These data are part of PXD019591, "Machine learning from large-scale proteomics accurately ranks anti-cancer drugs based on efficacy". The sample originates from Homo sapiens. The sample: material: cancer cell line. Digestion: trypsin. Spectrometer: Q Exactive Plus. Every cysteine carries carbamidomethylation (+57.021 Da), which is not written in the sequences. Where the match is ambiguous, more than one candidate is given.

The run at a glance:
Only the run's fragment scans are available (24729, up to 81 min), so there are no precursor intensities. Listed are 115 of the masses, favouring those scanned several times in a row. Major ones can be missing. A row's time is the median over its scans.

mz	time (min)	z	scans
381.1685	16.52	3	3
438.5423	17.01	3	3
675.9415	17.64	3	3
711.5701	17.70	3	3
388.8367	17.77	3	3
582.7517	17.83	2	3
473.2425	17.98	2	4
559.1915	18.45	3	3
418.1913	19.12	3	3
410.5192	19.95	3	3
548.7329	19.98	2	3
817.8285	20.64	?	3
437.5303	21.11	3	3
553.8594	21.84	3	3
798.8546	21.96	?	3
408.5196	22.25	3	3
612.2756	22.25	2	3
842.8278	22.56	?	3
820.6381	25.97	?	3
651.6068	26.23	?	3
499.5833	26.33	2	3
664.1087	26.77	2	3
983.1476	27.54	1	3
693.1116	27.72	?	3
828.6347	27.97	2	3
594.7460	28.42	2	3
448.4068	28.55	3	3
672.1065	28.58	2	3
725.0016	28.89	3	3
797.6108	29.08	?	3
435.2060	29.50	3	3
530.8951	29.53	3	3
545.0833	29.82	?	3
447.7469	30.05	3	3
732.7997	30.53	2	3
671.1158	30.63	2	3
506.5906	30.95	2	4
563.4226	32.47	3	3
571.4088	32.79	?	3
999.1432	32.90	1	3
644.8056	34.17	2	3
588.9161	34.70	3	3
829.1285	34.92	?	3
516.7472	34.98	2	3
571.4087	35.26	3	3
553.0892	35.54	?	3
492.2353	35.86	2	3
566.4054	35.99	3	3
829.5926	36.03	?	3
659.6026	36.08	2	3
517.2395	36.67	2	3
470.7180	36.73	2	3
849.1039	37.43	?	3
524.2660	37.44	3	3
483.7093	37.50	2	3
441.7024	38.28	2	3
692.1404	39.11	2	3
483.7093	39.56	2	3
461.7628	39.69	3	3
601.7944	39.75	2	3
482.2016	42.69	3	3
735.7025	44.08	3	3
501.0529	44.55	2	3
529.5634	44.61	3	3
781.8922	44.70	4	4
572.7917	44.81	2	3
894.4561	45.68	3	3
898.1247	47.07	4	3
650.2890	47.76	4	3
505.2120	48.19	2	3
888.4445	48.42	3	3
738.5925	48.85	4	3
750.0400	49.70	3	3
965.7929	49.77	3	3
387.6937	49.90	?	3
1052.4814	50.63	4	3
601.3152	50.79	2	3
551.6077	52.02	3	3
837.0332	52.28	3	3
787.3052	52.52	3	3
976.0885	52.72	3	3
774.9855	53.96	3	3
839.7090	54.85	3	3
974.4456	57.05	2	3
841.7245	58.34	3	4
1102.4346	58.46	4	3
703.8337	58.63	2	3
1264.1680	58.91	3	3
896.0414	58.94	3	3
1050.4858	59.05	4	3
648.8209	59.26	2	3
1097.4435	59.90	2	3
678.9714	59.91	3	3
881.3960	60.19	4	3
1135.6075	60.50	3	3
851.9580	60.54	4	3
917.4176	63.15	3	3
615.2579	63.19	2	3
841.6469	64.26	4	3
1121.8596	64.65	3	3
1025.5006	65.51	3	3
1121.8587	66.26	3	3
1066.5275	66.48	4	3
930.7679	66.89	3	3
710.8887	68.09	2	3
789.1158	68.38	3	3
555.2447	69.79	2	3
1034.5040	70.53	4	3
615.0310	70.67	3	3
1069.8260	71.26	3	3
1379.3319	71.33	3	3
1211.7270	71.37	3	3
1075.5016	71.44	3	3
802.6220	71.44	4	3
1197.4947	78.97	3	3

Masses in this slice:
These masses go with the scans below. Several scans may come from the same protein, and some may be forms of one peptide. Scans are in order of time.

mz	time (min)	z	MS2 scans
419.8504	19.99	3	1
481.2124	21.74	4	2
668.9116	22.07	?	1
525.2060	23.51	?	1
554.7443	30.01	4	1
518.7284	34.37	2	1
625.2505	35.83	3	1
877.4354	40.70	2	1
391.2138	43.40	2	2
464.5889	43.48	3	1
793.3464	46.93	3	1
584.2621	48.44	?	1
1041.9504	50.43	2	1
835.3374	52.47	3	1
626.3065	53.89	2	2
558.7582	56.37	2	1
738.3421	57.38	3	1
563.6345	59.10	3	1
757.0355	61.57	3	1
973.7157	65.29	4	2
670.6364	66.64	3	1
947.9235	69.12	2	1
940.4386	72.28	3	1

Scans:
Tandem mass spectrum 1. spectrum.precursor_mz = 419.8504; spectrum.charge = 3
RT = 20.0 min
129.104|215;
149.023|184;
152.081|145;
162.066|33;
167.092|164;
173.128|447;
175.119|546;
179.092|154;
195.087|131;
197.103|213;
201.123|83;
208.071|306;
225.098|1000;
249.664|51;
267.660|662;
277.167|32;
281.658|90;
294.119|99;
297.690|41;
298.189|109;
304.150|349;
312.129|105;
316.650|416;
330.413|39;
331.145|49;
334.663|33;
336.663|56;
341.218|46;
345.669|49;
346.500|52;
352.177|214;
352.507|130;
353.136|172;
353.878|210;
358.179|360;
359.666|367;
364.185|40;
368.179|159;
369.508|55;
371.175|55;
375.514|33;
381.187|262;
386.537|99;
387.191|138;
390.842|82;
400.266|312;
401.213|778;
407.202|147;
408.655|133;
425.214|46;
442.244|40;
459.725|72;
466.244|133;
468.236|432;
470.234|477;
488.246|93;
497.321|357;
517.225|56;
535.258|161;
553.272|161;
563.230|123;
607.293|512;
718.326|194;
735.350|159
Ranking:
1) SHSIQHS(ph)PER: 99%
From: Bcl-2-associated transcription factor 1 (BCLAF1, Q9NYF8)
Peak labels: y1 175.12 | y3 401.21 | y5^2 353.14 | y8^2 517.23 | y9^3 390.84 | b2 225.10 | b3 312.13 | b4 425.21 | b5 553.27 | b6^2 345.67 | y4-98 470.23 | y5-98 607.29 | y5-98^2 304.15 | y6-98 735.35 | y6-98^2 368.18 | y6-17^2 408.66 | y8-98^2 468.24 | b3-18 294.12 | b4-18 407.20 | b5-18 535.26 | b6-18^2 336.66 | a2 197.10 | precursor-98^3 387.19 | internal-SI-28 173.13 | internal-SI 201.12 | internal-HSIQ 466.24

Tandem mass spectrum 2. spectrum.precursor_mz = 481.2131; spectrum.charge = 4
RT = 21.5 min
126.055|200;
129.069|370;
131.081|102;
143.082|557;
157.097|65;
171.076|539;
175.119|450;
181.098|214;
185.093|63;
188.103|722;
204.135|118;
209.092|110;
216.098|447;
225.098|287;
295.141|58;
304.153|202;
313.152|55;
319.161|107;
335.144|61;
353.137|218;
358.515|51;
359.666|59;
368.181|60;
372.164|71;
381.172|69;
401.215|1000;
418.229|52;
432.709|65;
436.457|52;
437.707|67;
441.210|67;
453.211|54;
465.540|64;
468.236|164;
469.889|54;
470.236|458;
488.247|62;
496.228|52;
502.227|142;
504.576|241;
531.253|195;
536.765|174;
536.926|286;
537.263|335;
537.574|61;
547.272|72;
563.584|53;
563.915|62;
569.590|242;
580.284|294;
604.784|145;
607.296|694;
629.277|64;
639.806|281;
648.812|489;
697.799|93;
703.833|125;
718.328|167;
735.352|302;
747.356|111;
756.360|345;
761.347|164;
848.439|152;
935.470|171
Against scan 1, the neutral mass is about 664.29 Da heavier. The peaks in common include that scan's y1, y3 and y5^2.
Ranking:
1) NTPSQHSHSIQHS(ph)PER: 99%
From: Bcl-2-associated transcription factor 1 (BCLAF1, Q9NYF8)
Peak labels: y1 175.12 | y3 401.22 | y5^2 353.14 | y10^2 629.28 | y11^2 697.80 | y11^3 465.54 | y14^3 569.59 | b2 216.10 | b3 313.15 | y4-98 470.24 | y5-98 607.30 | y5-98^2 304.15 | y6-98 735.35 | y6-98^2 368.18 | y7-98 848.44 | y8-98 935.47 | y8-98^2 468.24 | y9-98^2 536.77 | y10-98^2 580.28 | y11-98^2 648.81 | y13-98^2 756.36 | b3-18 295.14 | a2 188.10 | internal-PS-28 157.10 | internal-PS 185.09 | internal-HS 225.10

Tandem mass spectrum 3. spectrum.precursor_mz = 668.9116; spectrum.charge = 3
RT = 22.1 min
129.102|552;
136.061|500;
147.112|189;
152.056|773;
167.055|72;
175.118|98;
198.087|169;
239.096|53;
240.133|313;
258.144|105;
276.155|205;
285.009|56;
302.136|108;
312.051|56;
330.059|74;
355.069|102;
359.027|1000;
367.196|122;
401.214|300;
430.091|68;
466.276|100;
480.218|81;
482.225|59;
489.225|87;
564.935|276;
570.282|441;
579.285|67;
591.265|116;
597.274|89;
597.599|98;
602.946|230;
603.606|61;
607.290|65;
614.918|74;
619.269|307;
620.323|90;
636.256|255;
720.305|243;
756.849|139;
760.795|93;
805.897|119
Ranking:
1) (pyro)-QKM(ox)DS(ph)DEDEKEGEEEK: 90%
From: Protein IWS1 homolog (IWS1, Q96ST2)
Peak labels: y1 147.11 | y2 276.16 | y5 591.27 | y6 720.31 | y8^2 489.23 | b2 240.13 | y1-18 129.10 | y2-18 258.14 | y8-18^2 480.22 | y13-98^2 760.80 | precursor-98^3 636.26

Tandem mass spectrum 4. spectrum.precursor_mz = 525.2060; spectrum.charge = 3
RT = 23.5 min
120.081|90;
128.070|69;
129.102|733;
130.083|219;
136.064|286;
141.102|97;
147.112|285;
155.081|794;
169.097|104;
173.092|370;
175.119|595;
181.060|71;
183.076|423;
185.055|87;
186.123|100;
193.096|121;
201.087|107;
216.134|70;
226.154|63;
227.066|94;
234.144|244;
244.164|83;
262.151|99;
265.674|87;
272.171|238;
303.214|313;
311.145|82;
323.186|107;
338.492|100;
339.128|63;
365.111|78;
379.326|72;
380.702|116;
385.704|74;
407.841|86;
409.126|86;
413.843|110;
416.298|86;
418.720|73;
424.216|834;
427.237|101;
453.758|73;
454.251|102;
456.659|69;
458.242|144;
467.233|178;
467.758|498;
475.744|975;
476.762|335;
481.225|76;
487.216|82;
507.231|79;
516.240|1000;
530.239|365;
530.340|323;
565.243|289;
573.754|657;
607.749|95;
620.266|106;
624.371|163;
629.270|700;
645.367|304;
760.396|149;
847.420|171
Ranking:
1) EAEDS(ph)DSDDNIKR: 99%
From: Protein IWS1 homolog (IWS1, Q96ST2)
Peak labels: y1 175.12 | y2 303.21 | y3 416.30 | y4 530.34 | y4^2 265.67 | y5 645.37 | y5^2 323.19 | y6 760.40 | y6^2 380.70 | y7 847.42 | y7^2 424.22 | b2 201.09 | y9-98^2 516.24 | y10-98^2 573.75 | b2-18 183.08 | a2 173.09

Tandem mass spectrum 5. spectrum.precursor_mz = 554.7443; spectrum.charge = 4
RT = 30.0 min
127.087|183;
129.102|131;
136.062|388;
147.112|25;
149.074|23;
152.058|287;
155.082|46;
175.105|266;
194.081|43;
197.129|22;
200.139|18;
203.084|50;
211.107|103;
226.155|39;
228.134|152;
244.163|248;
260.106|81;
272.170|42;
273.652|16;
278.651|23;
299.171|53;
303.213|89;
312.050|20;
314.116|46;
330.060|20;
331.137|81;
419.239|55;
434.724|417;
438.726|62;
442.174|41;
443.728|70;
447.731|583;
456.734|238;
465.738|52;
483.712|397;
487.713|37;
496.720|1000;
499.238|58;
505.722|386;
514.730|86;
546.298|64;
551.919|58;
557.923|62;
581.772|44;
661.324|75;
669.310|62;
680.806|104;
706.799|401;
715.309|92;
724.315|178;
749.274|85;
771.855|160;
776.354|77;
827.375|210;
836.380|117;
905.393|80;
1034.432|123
Ranking:
1) VQAMQISS(ph)EKEEDDNEKR: 65%
2) VQAMQIS(ph)SEKEEDDNEKR: 20%
From: Protein CDV3 homolog (CDV3, Q9UKY7)
Peak labels (top candidate): y2 303.21 | y4 546.30 | y4^2 273.65 | y5 661.32 | y6 776.35 | y7 905.39 | y8 1034.43 | y9^2 581.77 | b2 228.13 | b3 299.17 | y11-98^2 680.81 | y12-98^2 724.32 | b2-17 211.11 | a2 200.14

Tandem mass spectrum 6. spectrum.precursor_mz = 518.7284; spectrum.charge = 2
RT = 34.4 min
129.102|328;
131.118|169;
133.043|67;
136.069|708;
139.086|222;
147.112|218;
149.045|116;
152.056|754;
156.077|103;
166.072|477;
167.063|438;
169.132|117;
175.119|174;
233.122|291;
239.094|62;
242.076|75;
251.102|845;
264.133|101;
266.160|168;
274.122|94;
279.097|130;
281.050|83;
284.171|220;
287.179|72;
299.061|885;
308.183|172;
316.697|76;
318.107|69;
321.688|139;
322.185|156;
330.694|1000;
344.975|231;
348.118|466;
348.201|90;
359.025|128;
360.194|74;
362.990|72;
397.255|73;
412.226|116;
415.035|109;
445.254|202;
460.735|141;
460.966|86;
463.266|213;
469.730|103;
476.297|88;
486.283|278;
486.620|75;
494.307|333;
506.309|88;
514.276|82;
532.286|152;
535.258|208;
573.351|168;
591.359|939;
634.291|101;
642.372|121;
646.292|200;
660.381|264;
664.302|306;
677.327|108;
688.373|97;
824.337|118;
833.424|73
Ranking:
1) DYS(ph)PPLHK: 99%
From: Bcl-2-associated transcription factor 1 (BCLAF1, Q9NYF8)
Peak labels: y1 147.11 | y2 284.17 | y3 397.26 | y4 494.31 | y5 591.36 | b2 279.10 | y1-18 129.10 | y2-18 266.16 | y4-18 476.30 | y6-98 660.38 | y6-98^2 330.69 | y7-98^2 412.23 | b3-98 348.12 | a2 251.10 | internal-PLH 348.20 | internal-PPLH 445.25

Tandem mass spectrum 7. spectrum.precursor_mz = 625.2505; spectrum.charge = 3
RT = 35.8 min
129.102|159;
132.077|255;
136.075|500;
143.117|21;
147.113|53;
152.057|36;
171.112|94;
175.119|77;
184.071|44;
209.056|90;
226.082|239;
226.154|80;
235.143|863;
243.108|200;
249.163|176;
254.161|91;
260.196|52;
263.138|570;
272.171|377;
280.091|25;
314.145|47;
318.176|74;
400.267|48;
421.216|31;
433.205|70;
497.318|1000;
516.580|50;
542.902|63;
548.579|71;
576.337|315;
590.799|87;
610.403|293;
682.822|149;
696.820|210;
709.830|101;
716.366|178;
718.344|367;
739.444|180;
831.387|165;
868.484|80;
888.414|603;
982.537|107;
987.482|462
Ranking:
1) NQAS(ph)DS(ph)ENEELPKPR: 99%
From: Protein IWS1 homolog (IWS1, Q96ST2)
Peak labels: y1 175.12 | y2 272.17 | y3 400.27 | y4 497.32 | y4^2 249.16 | y5 610.40 | y6 739.44 | y7 868.48 | y8 982.54 | b2 243.11 | b3 314.15 | y2-18 254.16 | y10-98^2 590.80 | b2-17 226.08

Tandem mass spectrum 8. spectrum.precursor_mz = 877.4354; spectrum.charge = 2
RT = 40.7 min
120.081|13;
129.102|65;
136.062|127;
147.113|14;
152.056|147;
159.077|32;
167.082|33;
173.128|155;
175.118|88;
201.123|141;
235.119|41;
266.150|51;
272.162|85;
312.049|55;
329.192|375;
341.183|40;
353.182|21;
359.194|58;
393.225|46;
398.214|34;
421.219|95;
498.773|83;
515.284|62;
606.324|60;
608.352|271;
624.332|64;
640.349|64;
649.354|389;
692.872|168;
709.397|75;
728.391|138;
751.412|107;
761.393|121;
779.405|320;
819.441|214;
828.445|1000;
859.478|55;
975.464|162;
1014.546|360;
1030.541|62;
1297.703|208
Ranking:
1) SIASPSVHPATPIS(ph)PGR: 98%
From: Runt-related transcription factor 1 (RUNX1, Q01196)
Peak labels: y1 175.12 | y3 329.19 | y9 975.46 | b2 201.12 | b3 272.16 | b4 359.19 | b8 779.41 | y4-98 398.21 | y6-98 608.35 | y7-98 709.40 | y10-98 1014.55 | y13-98 1297.70 | y13-98^2 649.35 | y14-98^2 692.87 | y15-98^2 728.39 | b4-18 341.18 | b7-18 624.33 | b8-18 761.39 | b11-18 1030.54 | a2 173.13 | a8 751.41 | precursor-98^2 828.45 | internal-AS 159.08 | internal-HP 235.12 | internal-PSVH 421.22

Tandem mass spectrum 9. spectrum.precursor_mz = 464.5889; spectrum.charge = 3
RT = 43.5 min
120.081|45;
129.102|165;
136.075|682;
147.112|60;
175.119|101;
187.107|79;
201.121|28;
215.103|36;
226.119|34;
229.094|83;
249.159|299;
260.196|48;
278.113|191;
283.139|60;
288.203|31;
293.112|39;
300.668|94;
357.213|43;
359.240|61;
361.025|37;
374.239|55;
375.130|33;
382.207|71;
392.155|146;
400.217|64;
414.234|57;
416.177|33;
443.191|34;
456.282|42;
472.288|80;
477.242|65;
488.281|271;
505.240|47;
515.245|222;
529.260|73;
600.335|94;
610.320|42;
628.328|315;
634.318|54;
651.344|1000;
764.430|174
Ranking:
1) GDKVDILYNNIK: 99%
From: FACT complex subunit SPT16 (SUPT16H, Q9Y5B9)
Peak labels: y1 147.11 | y2 260.20 | y3 374.24 | y4 488.28 | y5 651.34 | y6 764.43 | b4 400.22 | b5 515.25 | b6 628.33 | y1-18 129.10 | y3-17 357.21 | y5-17 634.32 | b3-18 283.14 | b4-18 382.21 | b6-18 610.32 | a6 600.34 | internal-VD-28 187.11 | internal-VD 215.10 | internal-NN 229.09 | internal-YN 278.11 | internal-YNN 392.16 | internal-KVDI 456.28 | internal-LYNN 505.24 | Imm-Y 136.08

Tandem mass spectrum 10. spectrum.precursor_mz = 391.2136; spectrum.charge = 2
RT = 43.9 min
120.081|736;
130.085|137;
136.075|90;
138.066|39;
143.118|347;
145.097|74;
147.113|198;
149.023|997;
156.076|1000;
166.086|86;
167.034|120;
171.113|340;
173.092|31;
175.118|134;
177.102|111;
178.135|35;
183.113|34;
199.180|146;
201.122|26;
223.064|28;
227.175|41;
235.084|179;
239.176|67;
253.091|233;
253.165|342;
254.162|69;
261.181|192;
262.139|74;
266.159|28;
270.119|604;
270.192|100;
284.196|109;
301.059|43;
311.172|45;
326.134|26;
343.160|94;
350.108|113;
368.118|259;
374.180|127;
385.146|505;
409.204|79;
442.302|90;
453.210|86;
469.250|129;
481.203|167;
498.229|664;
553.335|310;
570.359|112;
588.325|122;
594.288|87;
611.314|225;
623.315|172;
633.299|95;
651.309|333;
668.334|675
Ranking:
1) LGLLDNH: 99%
From: Lon protease homolog, mitochondrial (LONP1, P36776)
Peak labels: y1 156.08 | y2 270.12 | y3 385.15 | y4 498.23 | y5 611.31 | y6 668.33 | b2 171.11 | b3 284.20 | y1-18 138.07 | y2-17 253.09 | y3-17 368.12 | y4-17 481.20 | y5-17 594.29 | y6-17 651.31 | a2 143.12 | internal-LL-28 199.18 | internal-LL 227.18 | internal-LDN 343.16

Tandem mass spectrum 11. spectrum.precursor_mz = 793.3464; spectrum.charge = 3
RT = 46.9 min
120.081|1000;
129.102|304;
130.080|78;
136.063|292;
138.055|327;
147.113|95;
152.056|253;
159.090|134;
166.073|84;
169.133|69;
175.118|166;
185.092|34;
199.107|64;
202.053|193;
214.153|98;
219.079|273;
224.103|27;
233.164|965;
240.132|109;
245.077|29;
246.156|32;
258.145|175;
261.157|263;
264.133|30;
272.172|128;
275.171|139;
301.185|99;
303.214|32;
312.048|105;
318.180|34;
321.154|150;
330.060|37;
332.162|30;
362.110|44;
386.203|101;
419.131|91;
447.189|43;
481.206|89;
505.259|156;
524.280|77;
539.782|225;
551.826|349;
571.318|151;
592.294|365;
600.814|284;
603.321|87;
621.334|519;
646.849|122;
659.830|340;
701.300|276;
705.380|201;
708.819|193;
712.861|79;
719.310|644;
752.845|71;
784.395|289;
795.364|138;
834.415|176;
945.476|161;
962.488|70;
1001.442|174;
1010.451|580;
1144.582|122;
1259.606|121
Ranking:
1) FLGSDEEDKDS(ph)LQELSTEQK: 98%
From: Nuclear pore complex protein Nup88 (NUP88, Q99567)
Peak labels: y1 147.11 | y2 275.17 | y4 505.26 | y5 592.29 | y6 705.38 | y7 834.42 | y8 962.49 | b2 261.16 | b3 318.18 | y1-18 129.10 | y2-17 258.15 | y3-18 386.20 | y10-98 1144.58 | y11-98 1259.61 | y18-98^2 1010.45 | a2 233.16 | Imm-F 120.08

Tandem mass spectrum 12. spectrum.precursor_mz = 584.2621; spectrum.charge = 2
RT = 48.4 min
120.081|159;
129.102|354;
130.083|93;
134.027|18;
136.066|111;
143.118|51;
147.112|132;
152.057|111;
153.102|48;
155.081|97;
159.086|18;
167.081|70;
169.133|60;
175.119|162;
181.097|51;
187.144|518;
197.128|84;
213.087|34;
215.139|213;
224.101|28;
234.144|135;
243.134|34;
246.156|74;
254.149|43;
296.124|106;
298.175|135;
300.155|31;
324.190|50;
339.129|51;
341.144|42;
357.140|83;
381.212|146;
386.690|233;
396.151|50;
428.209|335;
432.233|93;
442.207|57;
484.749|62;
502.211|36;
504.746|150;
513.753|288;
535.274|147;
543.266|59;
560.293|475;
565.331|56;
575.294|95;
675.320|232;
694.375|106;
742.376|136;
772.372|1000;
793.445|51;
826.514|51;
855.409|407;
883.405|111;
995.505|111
Ranking:
1) TLT(ph)PDQWAR: 99%
From: BolA-like protein 2 (BOLA2, Q9H3K6)
Peak labels: y1 175.12 | y2 246.16 | y3 432.23 | y4 560.29 | y5 675.32 | y6 772.37 | y6^2 386.69 | b2 215.14 | b3 396.15 | y4-17 543.27 | y7-98 855.41 | y7-98^2 428.21 | y8-98^2 484.75 | b2-18 197.13 | b3-98 298.18 | a2 187.14 | precursor-98^2 535.27 | internal-PD 213.09 | internal-PDQ 341.14

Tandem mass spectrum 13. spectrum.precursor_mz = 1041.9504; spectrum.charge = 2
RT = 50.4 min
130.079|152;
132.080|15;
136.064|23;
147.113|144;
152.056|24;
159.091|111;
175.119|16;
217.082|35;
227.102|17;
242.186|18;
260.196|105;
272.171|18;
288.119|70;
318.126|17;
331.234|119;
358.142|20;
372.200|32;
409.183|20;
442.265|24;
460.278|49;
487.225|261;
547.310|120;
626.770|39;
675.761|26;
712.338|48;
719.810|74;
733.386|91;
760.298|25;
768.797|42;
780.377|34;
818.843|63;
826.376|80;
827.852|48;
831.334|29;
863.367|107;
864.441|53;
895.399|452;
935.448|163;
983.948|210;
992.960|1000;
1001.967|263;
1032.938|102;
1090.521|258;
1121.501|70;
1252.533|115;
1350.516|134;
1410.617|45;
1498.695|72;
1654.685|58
Ranking:
1) DNTRPGANS(ph)PEMWSEAIK: 99%
From: ATP-dependent RNA helicase DDX1 (DDX1, Q92499)
Peak labels: y1 147.11 | y2 260.20 | y3 331.23 | y4 460.28 | y5 547.31 | y6 733.39 | y9 1090.52 | b4 487.23 | b7 712.34 | b8 826.38 | b12 1350.52 | b12^2 675.76 | b13^2 768.80 | y2-18 242.19 | y4-18 442.27 | y14-98 1498.70 | y17-98^2 935.45 | b9-98 895.40 | b11-98 1121.50 | b12-98 1252.53 | b12-98^2 626.77 | b13-98^2 719.81 | b15-98 1654.69 | b15-98^2 827.85 | b16-98^2 863.37 | precursor-98^2 992.96 | precursor-18^2 1032.94 | internal-SE 217.08 | internal-PE 227.10 | internal-SEA 288.12 | internal-MW 318.13 | internal-PEM 358.14 | internal-NTR 372.20 | internal-PEMWSE 760.30 | Imm-W 159.09

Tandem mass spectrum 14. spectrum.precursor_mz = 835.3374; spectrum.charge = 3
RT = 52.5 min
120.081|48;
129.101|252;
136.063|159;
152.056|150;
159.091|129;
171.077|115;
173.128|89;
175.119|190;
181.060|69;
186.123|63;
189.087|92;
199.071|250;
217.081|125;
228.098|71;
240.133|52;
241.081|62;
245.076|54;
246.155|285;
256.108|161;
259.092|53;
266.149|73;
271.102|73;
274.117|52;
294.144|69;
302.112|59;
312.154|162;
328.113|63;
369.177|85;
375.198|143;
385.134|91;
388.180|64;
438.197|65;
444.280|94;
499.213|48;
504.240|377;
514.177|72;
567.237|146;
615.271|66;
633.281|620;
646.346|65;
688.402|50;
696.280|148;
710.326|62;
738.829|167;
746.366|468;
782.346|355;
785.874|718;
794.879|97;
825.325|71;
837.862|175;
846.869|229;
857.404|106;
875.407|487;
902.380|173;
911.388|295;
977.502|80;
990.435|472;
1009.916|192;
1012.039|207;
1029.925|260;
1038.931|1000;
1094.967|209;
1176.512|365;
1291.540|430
Ranking:
1) ESLGS(ph)EEESGKDWDELEEEAR: 98%
From: FACT complex subunit SPT16 (SUPT16H, Q9Y5B9)
Peak labels: y1 175.12 | y2 246.16 | y3 375.20 | y4 504.24 | y5 633.28 | y6 746.37 | y7 875.41 | y8 990.44 | y9 1176.51 | y10 1291.54 | y11^2 710.33 | y12^2 738.83 | y13^2 782.35 | y14^2 846.87 | y15^2 911.39 | b2 217.08 | y5-18 615.27 | y7-18 857.40 | y14-18^2 837.86 | y15-18^2 902.38 | y18-98^2 1038.93 | b2-18 199.07 | b3-18 312.15 | b4-18 369.18 | a2 189.09 | internal-GK 186.12 | internal-EE-18 241.08 | internal-DE 245.08 | internal-EE 259.09 | internal-DW-28 274.12 | internal-DW 302.11 | internal-SGKD 388.18 | Imm-W 159.09

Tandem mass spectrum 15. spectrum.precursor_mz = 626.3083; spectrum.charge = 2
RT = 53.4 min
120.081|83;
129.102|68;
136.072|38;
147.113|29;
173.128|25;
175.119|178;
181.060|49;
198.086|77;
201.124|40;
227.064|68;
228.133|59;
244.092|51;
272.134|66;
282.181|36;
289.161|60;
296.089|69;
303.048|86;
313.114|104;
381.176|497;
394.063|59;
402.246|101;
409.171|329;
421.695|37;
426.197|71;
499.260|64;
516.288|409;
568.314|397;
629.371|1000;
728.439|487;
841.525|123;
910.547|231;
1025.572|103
Ranking:
1) QDS(ph)LVINLNR: 99%
From: FACT complex subunit SPT16 (SUPT16H, Q9Y5B9)
Peak labels: y1 175.12 | y2 289.16 | y3 402.25 | y4 516.29 | y5 629.37 | y6 728.44 | y7 841.53 | b2 244.09 | y2-17 272.13 | y4-17 499.26 | y8-98 910.55 | y9-98 1025.57 | b2-17 227.06 | b3-98 313.11 | b3-17 394.06 | b4-98 426.20 | internal-IN 228.13

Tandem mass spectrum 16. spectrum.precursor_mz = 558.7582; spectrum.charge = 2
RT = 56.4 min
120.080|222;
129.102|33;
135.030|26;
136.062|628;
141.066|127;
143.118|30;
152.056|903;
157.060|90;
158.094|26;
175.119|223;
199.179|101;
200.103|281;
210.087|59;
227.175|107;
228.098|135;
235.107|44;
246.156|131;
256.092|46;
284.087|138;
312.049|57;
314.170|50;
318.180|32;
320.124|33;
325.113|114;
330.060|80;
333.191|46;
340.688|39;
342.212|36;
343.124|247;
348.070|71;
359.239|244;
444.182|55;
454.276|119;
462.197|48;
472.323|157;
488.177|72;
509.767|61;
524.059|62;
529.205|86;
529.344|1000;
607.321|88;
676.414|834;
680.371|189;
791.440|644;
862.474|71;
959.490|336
Ranking:
1) SS(ph)ADFGLLAR: 65%
2) S(ph)SADFGLLAR: 30%
From: Exocyst complex component 3-like protein 2 (EXOC3L2, Q2M3D2)
Peak labels (top candidate): y1 175.12 | y2 246.16 | y3 359.24 | y4 472.32 | y5 529.34 | y6 676.41 | y7 791.44 | y8 862.47 | y1-17 158.09 | y3-17 342.21 | b2-98 157.06 | b3-98 228.10 | b4-98 343.12 | precursor-98^2 509.77 | internal-LL-28 199.18 | internal-LL 227.18 | internal-FGL 318.18 | internal-DFG 320.12 | Imm-F 120.08

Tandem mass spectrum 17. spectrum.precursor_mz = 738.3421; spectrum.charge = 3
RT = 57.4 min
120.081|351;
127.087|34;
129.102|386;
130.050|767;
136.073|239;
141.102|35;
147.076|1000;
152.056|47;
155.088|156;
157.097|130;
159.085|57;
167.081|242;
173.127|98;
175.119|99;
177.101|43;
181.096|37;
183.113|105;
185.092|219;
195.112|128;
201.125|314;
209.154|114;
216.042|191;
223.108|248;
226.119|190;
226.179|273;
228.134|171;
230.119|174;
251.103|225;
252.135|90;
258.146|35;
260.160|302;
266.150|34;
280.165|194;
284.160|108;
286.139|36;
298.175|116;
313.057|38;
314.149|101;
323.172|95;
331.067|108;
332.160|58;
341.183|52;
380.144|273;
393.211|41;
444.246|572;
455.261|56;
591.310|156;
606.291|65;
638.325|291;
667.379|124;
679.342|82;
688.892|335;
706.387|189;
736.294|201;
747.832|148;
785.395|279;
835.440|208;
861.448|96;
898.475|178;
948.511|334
Ranking:
1) KTPQGPPEIYS(ph)DTQFPSLQ: 50%
2) KTPQGPPEIY(ph)SDTQFPSLQ: 40%
3) KTPQGPPEIYSDT(ph)QFPSLQ: 5%
From: Protein CDV3 homolog (CDV3, Q9UKY7)
Peak labels (top candidate): y1 147.08 | y2 260.16 | y4 444.25 | y5 591.31 | b4 455.26 | b4^2 228.13 | b7 706.39 | b8 835.44 | b9 948.51 | b13^2 747.83 | y1-17 130.05 | internal-PS-28 157.10 | internal-PS-18 167.08 | internal-SL-28 173.13 | internal-SL-18 183.11 | internal-PS 185.09 | internal-PP 195.11 | internal-SL 201.13 | internal-PQ 226.12 | internal-GPP 252.14 | internal-PSL-18 280.17 | internal-PSL 298.18 | internal-YS(ph)-18 313.06 | internal-FPS-18 314.15 | internal-YS(ph) 331.07 | internal-FPS 332.16 | internal-PQGPPE 606.29 | Imm-F 120.08 | Imm-Y 136.07

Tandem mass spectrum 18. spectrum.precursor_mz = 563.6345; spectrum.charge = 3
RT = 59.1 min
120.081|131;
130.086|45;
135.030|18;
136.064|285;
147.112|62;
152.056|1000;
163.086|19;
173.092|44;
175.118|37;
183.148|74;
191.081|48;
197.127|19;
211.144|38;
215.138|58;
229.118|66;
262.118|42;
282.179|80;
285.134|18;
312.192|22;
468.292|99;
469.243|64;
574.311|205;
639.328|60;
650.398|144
Ranking:
1) EAVELPLTHFELYK: 65%
2) none of these: 35%
From: 26S proteasome regulatory subunit 6B (PSMC4, P43686), if the peptide is right
Peak labels: y1 147.11 | y7^2 469.24 | y9^2 574.31 | b6 639.33 | y1-17 130.09 | a2 173.09 | internal-PLT 312.19 | Imm-F 120.08

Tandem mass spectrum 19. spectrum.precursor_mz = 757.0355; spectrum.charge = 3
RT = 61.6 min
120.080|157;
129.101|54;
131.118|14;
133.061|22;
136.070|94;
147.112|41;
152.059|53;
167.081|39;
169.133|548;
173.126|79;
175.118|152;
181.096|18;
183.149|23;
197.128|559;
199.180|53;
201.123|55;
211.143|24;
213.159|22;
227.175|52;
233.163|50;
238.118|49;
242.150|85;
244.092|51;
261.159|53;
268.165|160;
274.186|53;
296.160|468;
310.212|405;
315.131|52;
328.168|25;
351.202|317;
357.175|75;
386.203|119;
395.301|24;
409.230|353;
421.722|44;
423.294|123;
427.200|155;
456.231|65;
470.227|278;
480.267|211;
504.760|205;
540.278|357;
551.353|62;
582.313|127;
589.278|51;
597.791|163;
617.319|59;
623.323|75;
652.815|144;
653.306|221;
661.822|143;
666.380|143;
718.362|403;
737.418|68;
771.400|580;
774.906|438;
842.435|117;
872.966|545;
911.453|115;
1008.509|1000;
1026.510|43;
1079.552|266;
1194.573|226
Ranking:
1) (pyro)-QALMPVILQDAPS(ph)APGHAPHR: 99%
From: Serine/threonine-protein kinase D2 (PRKD2, Q9BZL6)
Peak labels: y1 175.12 | y3 409.23 | y4 480.27 | y5 617.32 | y7 771.40 | y7^2 386.20 | y8 842.44 | y8^2 421.72 | b3 296.16 | b4 427.20 | b6 623.32 | y9-98 911.45 | y9-98^2 456.23 | y10-98 1008.51 | y10-98^2 504.76 | y11-98^2 540.28 | y12-98 1194.57 | y12-98^2 597.79 | y13-98^2 661.82 | y14-98^2 718.36 | y15-98^2 774.91 | y17-98^2 872.97 | a3 268.17 | internal-PV-28 169.13 | internal-PV 197.13 | internal-IL-28 199.18 | internal-VI 213.16 | internal-IL 227.18 | internal-LQ 242.15 | internal-QD 244.09 | internal-PVI 310.21 | internal-QDA 315.13 | internal-MPV 328.17 | internal-LQD 357.18 | internal-PVIL 423.29 | internal-PVILQ 551.35 | internal-PVILQD 666.38

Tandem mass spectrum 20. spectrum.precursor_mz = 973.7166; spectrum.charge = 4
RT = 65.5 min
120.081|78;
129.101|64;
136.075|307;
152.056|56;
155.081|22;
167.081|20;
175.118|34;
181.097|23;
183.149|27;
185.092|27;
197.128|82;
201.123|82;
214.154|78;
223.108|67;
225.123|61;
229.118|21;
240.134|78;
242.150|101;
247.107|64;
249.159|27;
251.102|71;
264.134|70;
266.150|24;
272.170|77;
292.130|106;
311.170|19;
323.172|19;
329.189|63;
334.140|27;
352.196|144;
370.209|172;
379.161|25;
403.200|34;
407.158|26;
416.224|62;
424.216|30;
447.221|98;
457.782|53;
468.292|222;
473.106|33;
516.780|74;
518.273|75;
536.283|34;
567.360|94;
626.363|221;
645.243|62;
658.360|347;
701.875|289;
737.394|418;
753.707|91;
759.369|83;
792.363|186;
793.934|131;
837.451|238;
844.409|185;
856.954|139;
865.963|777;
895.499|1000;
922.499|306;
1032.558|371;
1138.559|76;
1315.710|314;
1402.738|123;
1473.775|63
Ranking:
1) QIQPS(ph)PPWSYDQSYQYLGSIASPSVHPATPISPGR: 40%
2) QIQPSPPWS(ph)YDQSYQYLGSIASPSVHPATPISPGR: 10%
3) QIQPSPPWSYDQS(ph)YQYLGSIASPSVHPATPISPGR: 10%
4) QIQPSPPWSYDQSY(ph)QYLGSIASPSVHPATPISPGR: 10%
5) none of these: 30%
From: Runt-related transcription factor 1 (RUNX1, Q01196), if the peptide is right
Peak labels (top candidate): y1 175.12 | y3 329.19 | y4 416.22 | y6 626.36 | y9 895.50 | y10 1032.56 | y10^2 516.78 | y13 1315.71 | y13^2 658.36 | y14 1402.74 | y14^2 701.88 | y15 1473.78 | y15^2 737.39 | y16^2 793.93 | y17^2 837.45 | y18^2 865.96 | y19^2 922.50 | b2 242.15 | b3 370.21 | y18-18^2 856.95 | b2-17 225.12 | b3-18 352.20 | b5-98 536.28 | a2 214.15 | internal-PG 155.08 | internal-SP-18 167.08 | internal-SP 185.09 | internal-SI 201.12 | internal-SY-28 223.11 | internal-SY 251.10 | internal-YQ-28 264.13 | internal-YQ 292.13 | internal-QSY 379.16 | internal-YDQ 407.16 | internal-PSVHP 518.27 | internal-PS(ph)PPW 645.24 | Imm-Y 136.08

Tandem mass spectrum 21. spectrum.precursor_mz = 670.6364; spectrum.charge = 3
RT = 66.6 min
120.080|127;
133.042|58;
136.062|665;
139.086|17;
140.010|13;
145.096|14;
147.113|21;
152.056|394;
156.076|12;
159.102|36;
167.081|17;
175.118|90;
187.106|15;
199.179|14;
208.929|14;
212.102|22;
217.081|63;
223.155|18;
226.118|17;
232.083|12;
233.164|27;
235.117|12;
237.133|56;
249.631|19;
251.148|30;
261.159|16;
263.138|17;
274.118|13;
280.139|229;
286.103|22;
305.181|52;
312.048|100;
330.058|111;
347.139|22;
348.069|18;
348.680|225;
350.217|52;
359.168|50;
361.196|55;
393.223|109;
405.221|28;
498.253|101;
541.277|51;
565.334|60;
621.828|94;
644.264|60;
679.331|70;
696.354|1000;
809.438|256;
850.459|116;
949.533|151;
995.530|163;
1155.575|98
Ranking:
1) TDS(ph)PNFLCSVLPTHWR: 98%
From: Runt-related transcription factor 1 (RUNX1, Q01196)
Peak labels: y1 175.12 | y2 361.20 | y3 498.25 | y3^2 249.63 | y5 696.35 | y5^2 348.68 | y6 809.44 | y6^2 405.22 | y8 995.53 | y9 1155.58 | b2 217.08 | y5-17 679.33 | b3-98 286.10 | b6-98 644.26 | internal-SV 187.11 | internal-PN 212.10 | internal-FL-28 233.16 | internal-FL 261.16 | internal-CSV 347.14 | internal-PNF 359.17 | Imm-F 120.08 | Imm-C(cam) 133.04

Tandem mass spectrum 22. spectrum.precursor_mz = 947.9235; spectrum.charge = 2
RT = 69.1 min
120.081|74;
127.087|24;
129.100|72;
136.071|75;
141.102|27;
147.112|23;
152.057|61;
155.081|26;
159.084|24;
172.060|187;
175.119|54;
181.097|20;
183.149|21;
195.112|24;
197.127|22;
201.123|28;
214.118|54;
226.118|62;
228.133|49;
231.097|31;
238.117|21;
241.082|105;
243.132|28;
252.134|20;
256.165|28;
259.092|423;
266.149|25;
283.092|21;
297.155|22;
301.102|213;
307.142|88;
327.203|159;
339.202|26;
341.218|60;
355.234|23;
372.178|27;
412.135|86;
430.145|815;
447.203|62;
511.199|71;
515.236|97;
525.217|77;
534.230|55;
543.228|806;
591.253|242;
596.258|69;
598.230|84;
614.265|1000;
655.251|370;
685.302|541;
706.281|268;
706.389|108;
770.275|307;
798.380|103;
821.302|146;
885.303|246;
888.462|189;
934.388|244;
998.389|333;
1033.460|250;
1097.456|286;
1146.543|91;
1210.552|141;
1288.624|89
Ranking:
1) PGPPYTTDMHLVT(ph)NSGK: 15%
2) PGPPYTTDMHLVTNS(ph)GK: 15%
3) none of these: 70%
From: SWI/SNF-related matrix-associated actin-dependent regulator of chromatin subfamily A member 5 (SMARCA5, O60264), if the peptide is right
Peak labels (top candidate): y1 147.11 | y7 798.38 | y10^2 591.25 | b2 155.08 | b3 252.13 | b11 1210.55 | y1-18 129.10 | a2 127.09

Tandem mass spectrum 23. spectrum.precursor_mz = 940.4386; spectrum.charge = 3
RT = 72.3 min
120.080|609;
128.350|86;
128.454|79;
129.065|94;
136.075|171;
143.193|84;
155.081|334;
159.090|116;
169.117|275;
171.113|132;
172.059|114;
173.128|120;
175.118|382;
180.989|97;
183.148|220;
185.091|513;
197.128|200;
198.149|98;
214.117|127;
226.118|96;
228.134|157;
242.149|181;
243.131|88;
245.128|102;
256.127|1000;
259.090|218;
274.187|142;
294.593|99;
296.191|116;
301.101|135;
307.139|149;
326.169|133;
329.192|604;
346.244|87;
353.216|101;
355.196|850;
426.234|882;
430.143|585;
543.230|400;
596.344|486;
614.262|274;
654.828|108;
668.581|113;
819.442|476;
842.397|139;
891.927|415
Ranking:
1) (ac)-AAAVAAPLAAGGEEAAATTS(ph)VPGS(ph)PGLPGR: 45%
2) (ac)-AAAVAAPLAAGGEEAAATT(ph)SVPGS(ph)PGLPGR: 25%
3) (ac)-AAAVAAPLAAGGEEAAAT(ph)TSVPGS(ph)PGLPGR: 20%
From: Leucine-rich repeat and calponin homology domain-containing protein 4 (LRCH4, O75427)
Peak labels (top candidate): y1 175.12 | y3 329.19 | y6 596.34 | b2 185.09 | b3 256.13 | b4 355.20 | b5 426.23 | y9-98 819.44 | a3 228.13 | internal-AG 129.07 | internal-PG 155.08 | internal-AV 171.11 | internal-VP 197.13 | internal-AAA 214.12 | internal-AAV 242.15 | internal-EE 259.09 | internal-AAPL 353.22

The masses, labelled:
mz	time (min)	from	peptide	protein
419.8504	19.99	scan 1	SHSIQHS(ph)PER	BCLAF1
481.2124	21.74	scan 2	NTPSQHSHSIQHS(ph)PER	BCLAF1
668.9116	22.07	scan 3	(pyro)-QKM(ox)DS(ph)DEDEKEGEEEK	IWS1
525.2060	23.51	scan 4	EAEDS(ph)DSDDNIKR	IWS1
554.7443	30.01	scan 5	VQAMQISS(ph)EKEEDDNEKR (site uncertain)	CDV3
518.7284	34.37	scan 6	DYS(ph)PPLHK	BCLAF1
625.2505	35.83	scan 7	NQAS(ph)DS(ph)ENEELPKPR	IWS1
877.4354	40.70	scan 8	SIASPSVHPATPIS(ph)PGR	RUNX1
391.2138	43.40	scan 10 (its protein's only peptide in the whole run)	LGLLDNH	LONP1 (rests on one peptide)
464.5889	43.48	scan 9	GDKVDILYNNIK	SUPT16H
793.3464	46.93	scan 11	FLGSDEEDKDS(ph)LQELSTEQK	NUP88
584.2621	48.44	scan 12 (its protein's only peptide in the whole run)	TLT(ph)PDQWAR	BOLA2 (rests on one peptide)
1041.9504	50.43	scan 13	DNTRPGANS(ph)PEMWSEAIK	DDX1
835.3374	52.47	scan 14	ESLGS(ph)EEESGKDWDELEEEAR	SUPT16H
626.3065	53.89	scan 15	QDS(ph)LVINLNR	SUPT16H
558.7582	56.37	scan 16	SS(ph)ADFGLLAR (site uncertain)	EXOC3L2
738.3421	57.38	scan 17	KTPQGPPEIYS(ph)DTQFPSLQ (site uncertain)	CDV3
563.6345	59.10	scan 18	EAVELPLTHFELYK (uncertain)	PSMC4, if the peptide is right
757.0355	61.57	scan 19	(pyro)-QALMPVILQDAPS(ph)APGHAPHR	PRKD2
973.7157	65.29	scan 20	QIQPS(ph)PPWSYDQSYQYLGSIASPSVHPATPISPGR (only a guess)	RUNX1, if the peptide is right
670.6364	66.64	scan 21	TDS(ph)PNFLCSVLPTHWR	RUNX1
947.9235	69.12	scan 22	PGPPYTTDMHLVT(ph)NSGK (only a guess)	SMARCA5, if the peptide is right
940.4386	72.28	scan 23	(ac)-AAAVAAPLAAGGEEAAATTS(ph)VPGS(ph)PGLPGR (site uncertain)	LRCH4

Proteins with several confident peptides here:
- Scans 1, 2 and 6: 3 peptides of Bcl-2-associated transcription factor 1 (BCLAF1, Q9NYF8). These scans cover residues 256-271 and 510-517 of its 920 residues.
- Scans 3, 4 and 7: 3 peptides of Protein IWS1 homolog (IWS1, Q96ST2). These scans cover residues 284-298, 373-388 and 507-519 of its 819 residues.
- Scans 5 and 17: 2 peptides of Protein CDV3 homolog (CDV3, Q9UKY7). These scans cover residues 100-117 and 181-199 of its 258 residues.
- Scans 8 and 21: 2 peptides of Runt-related transcription factor 1 (RUNX1, Q01196). These scans cover residues 65-80 and 263-279 of its 453 residues. Scan 20 may belong here too.
- Scans 9, 14 and 15: 3 peptides of FACT complex subunit SPT16 (SUPT16H, Q9Y5B9). These scans cover residues 648-657, 694-705 and 978-998 of its 1047 residues.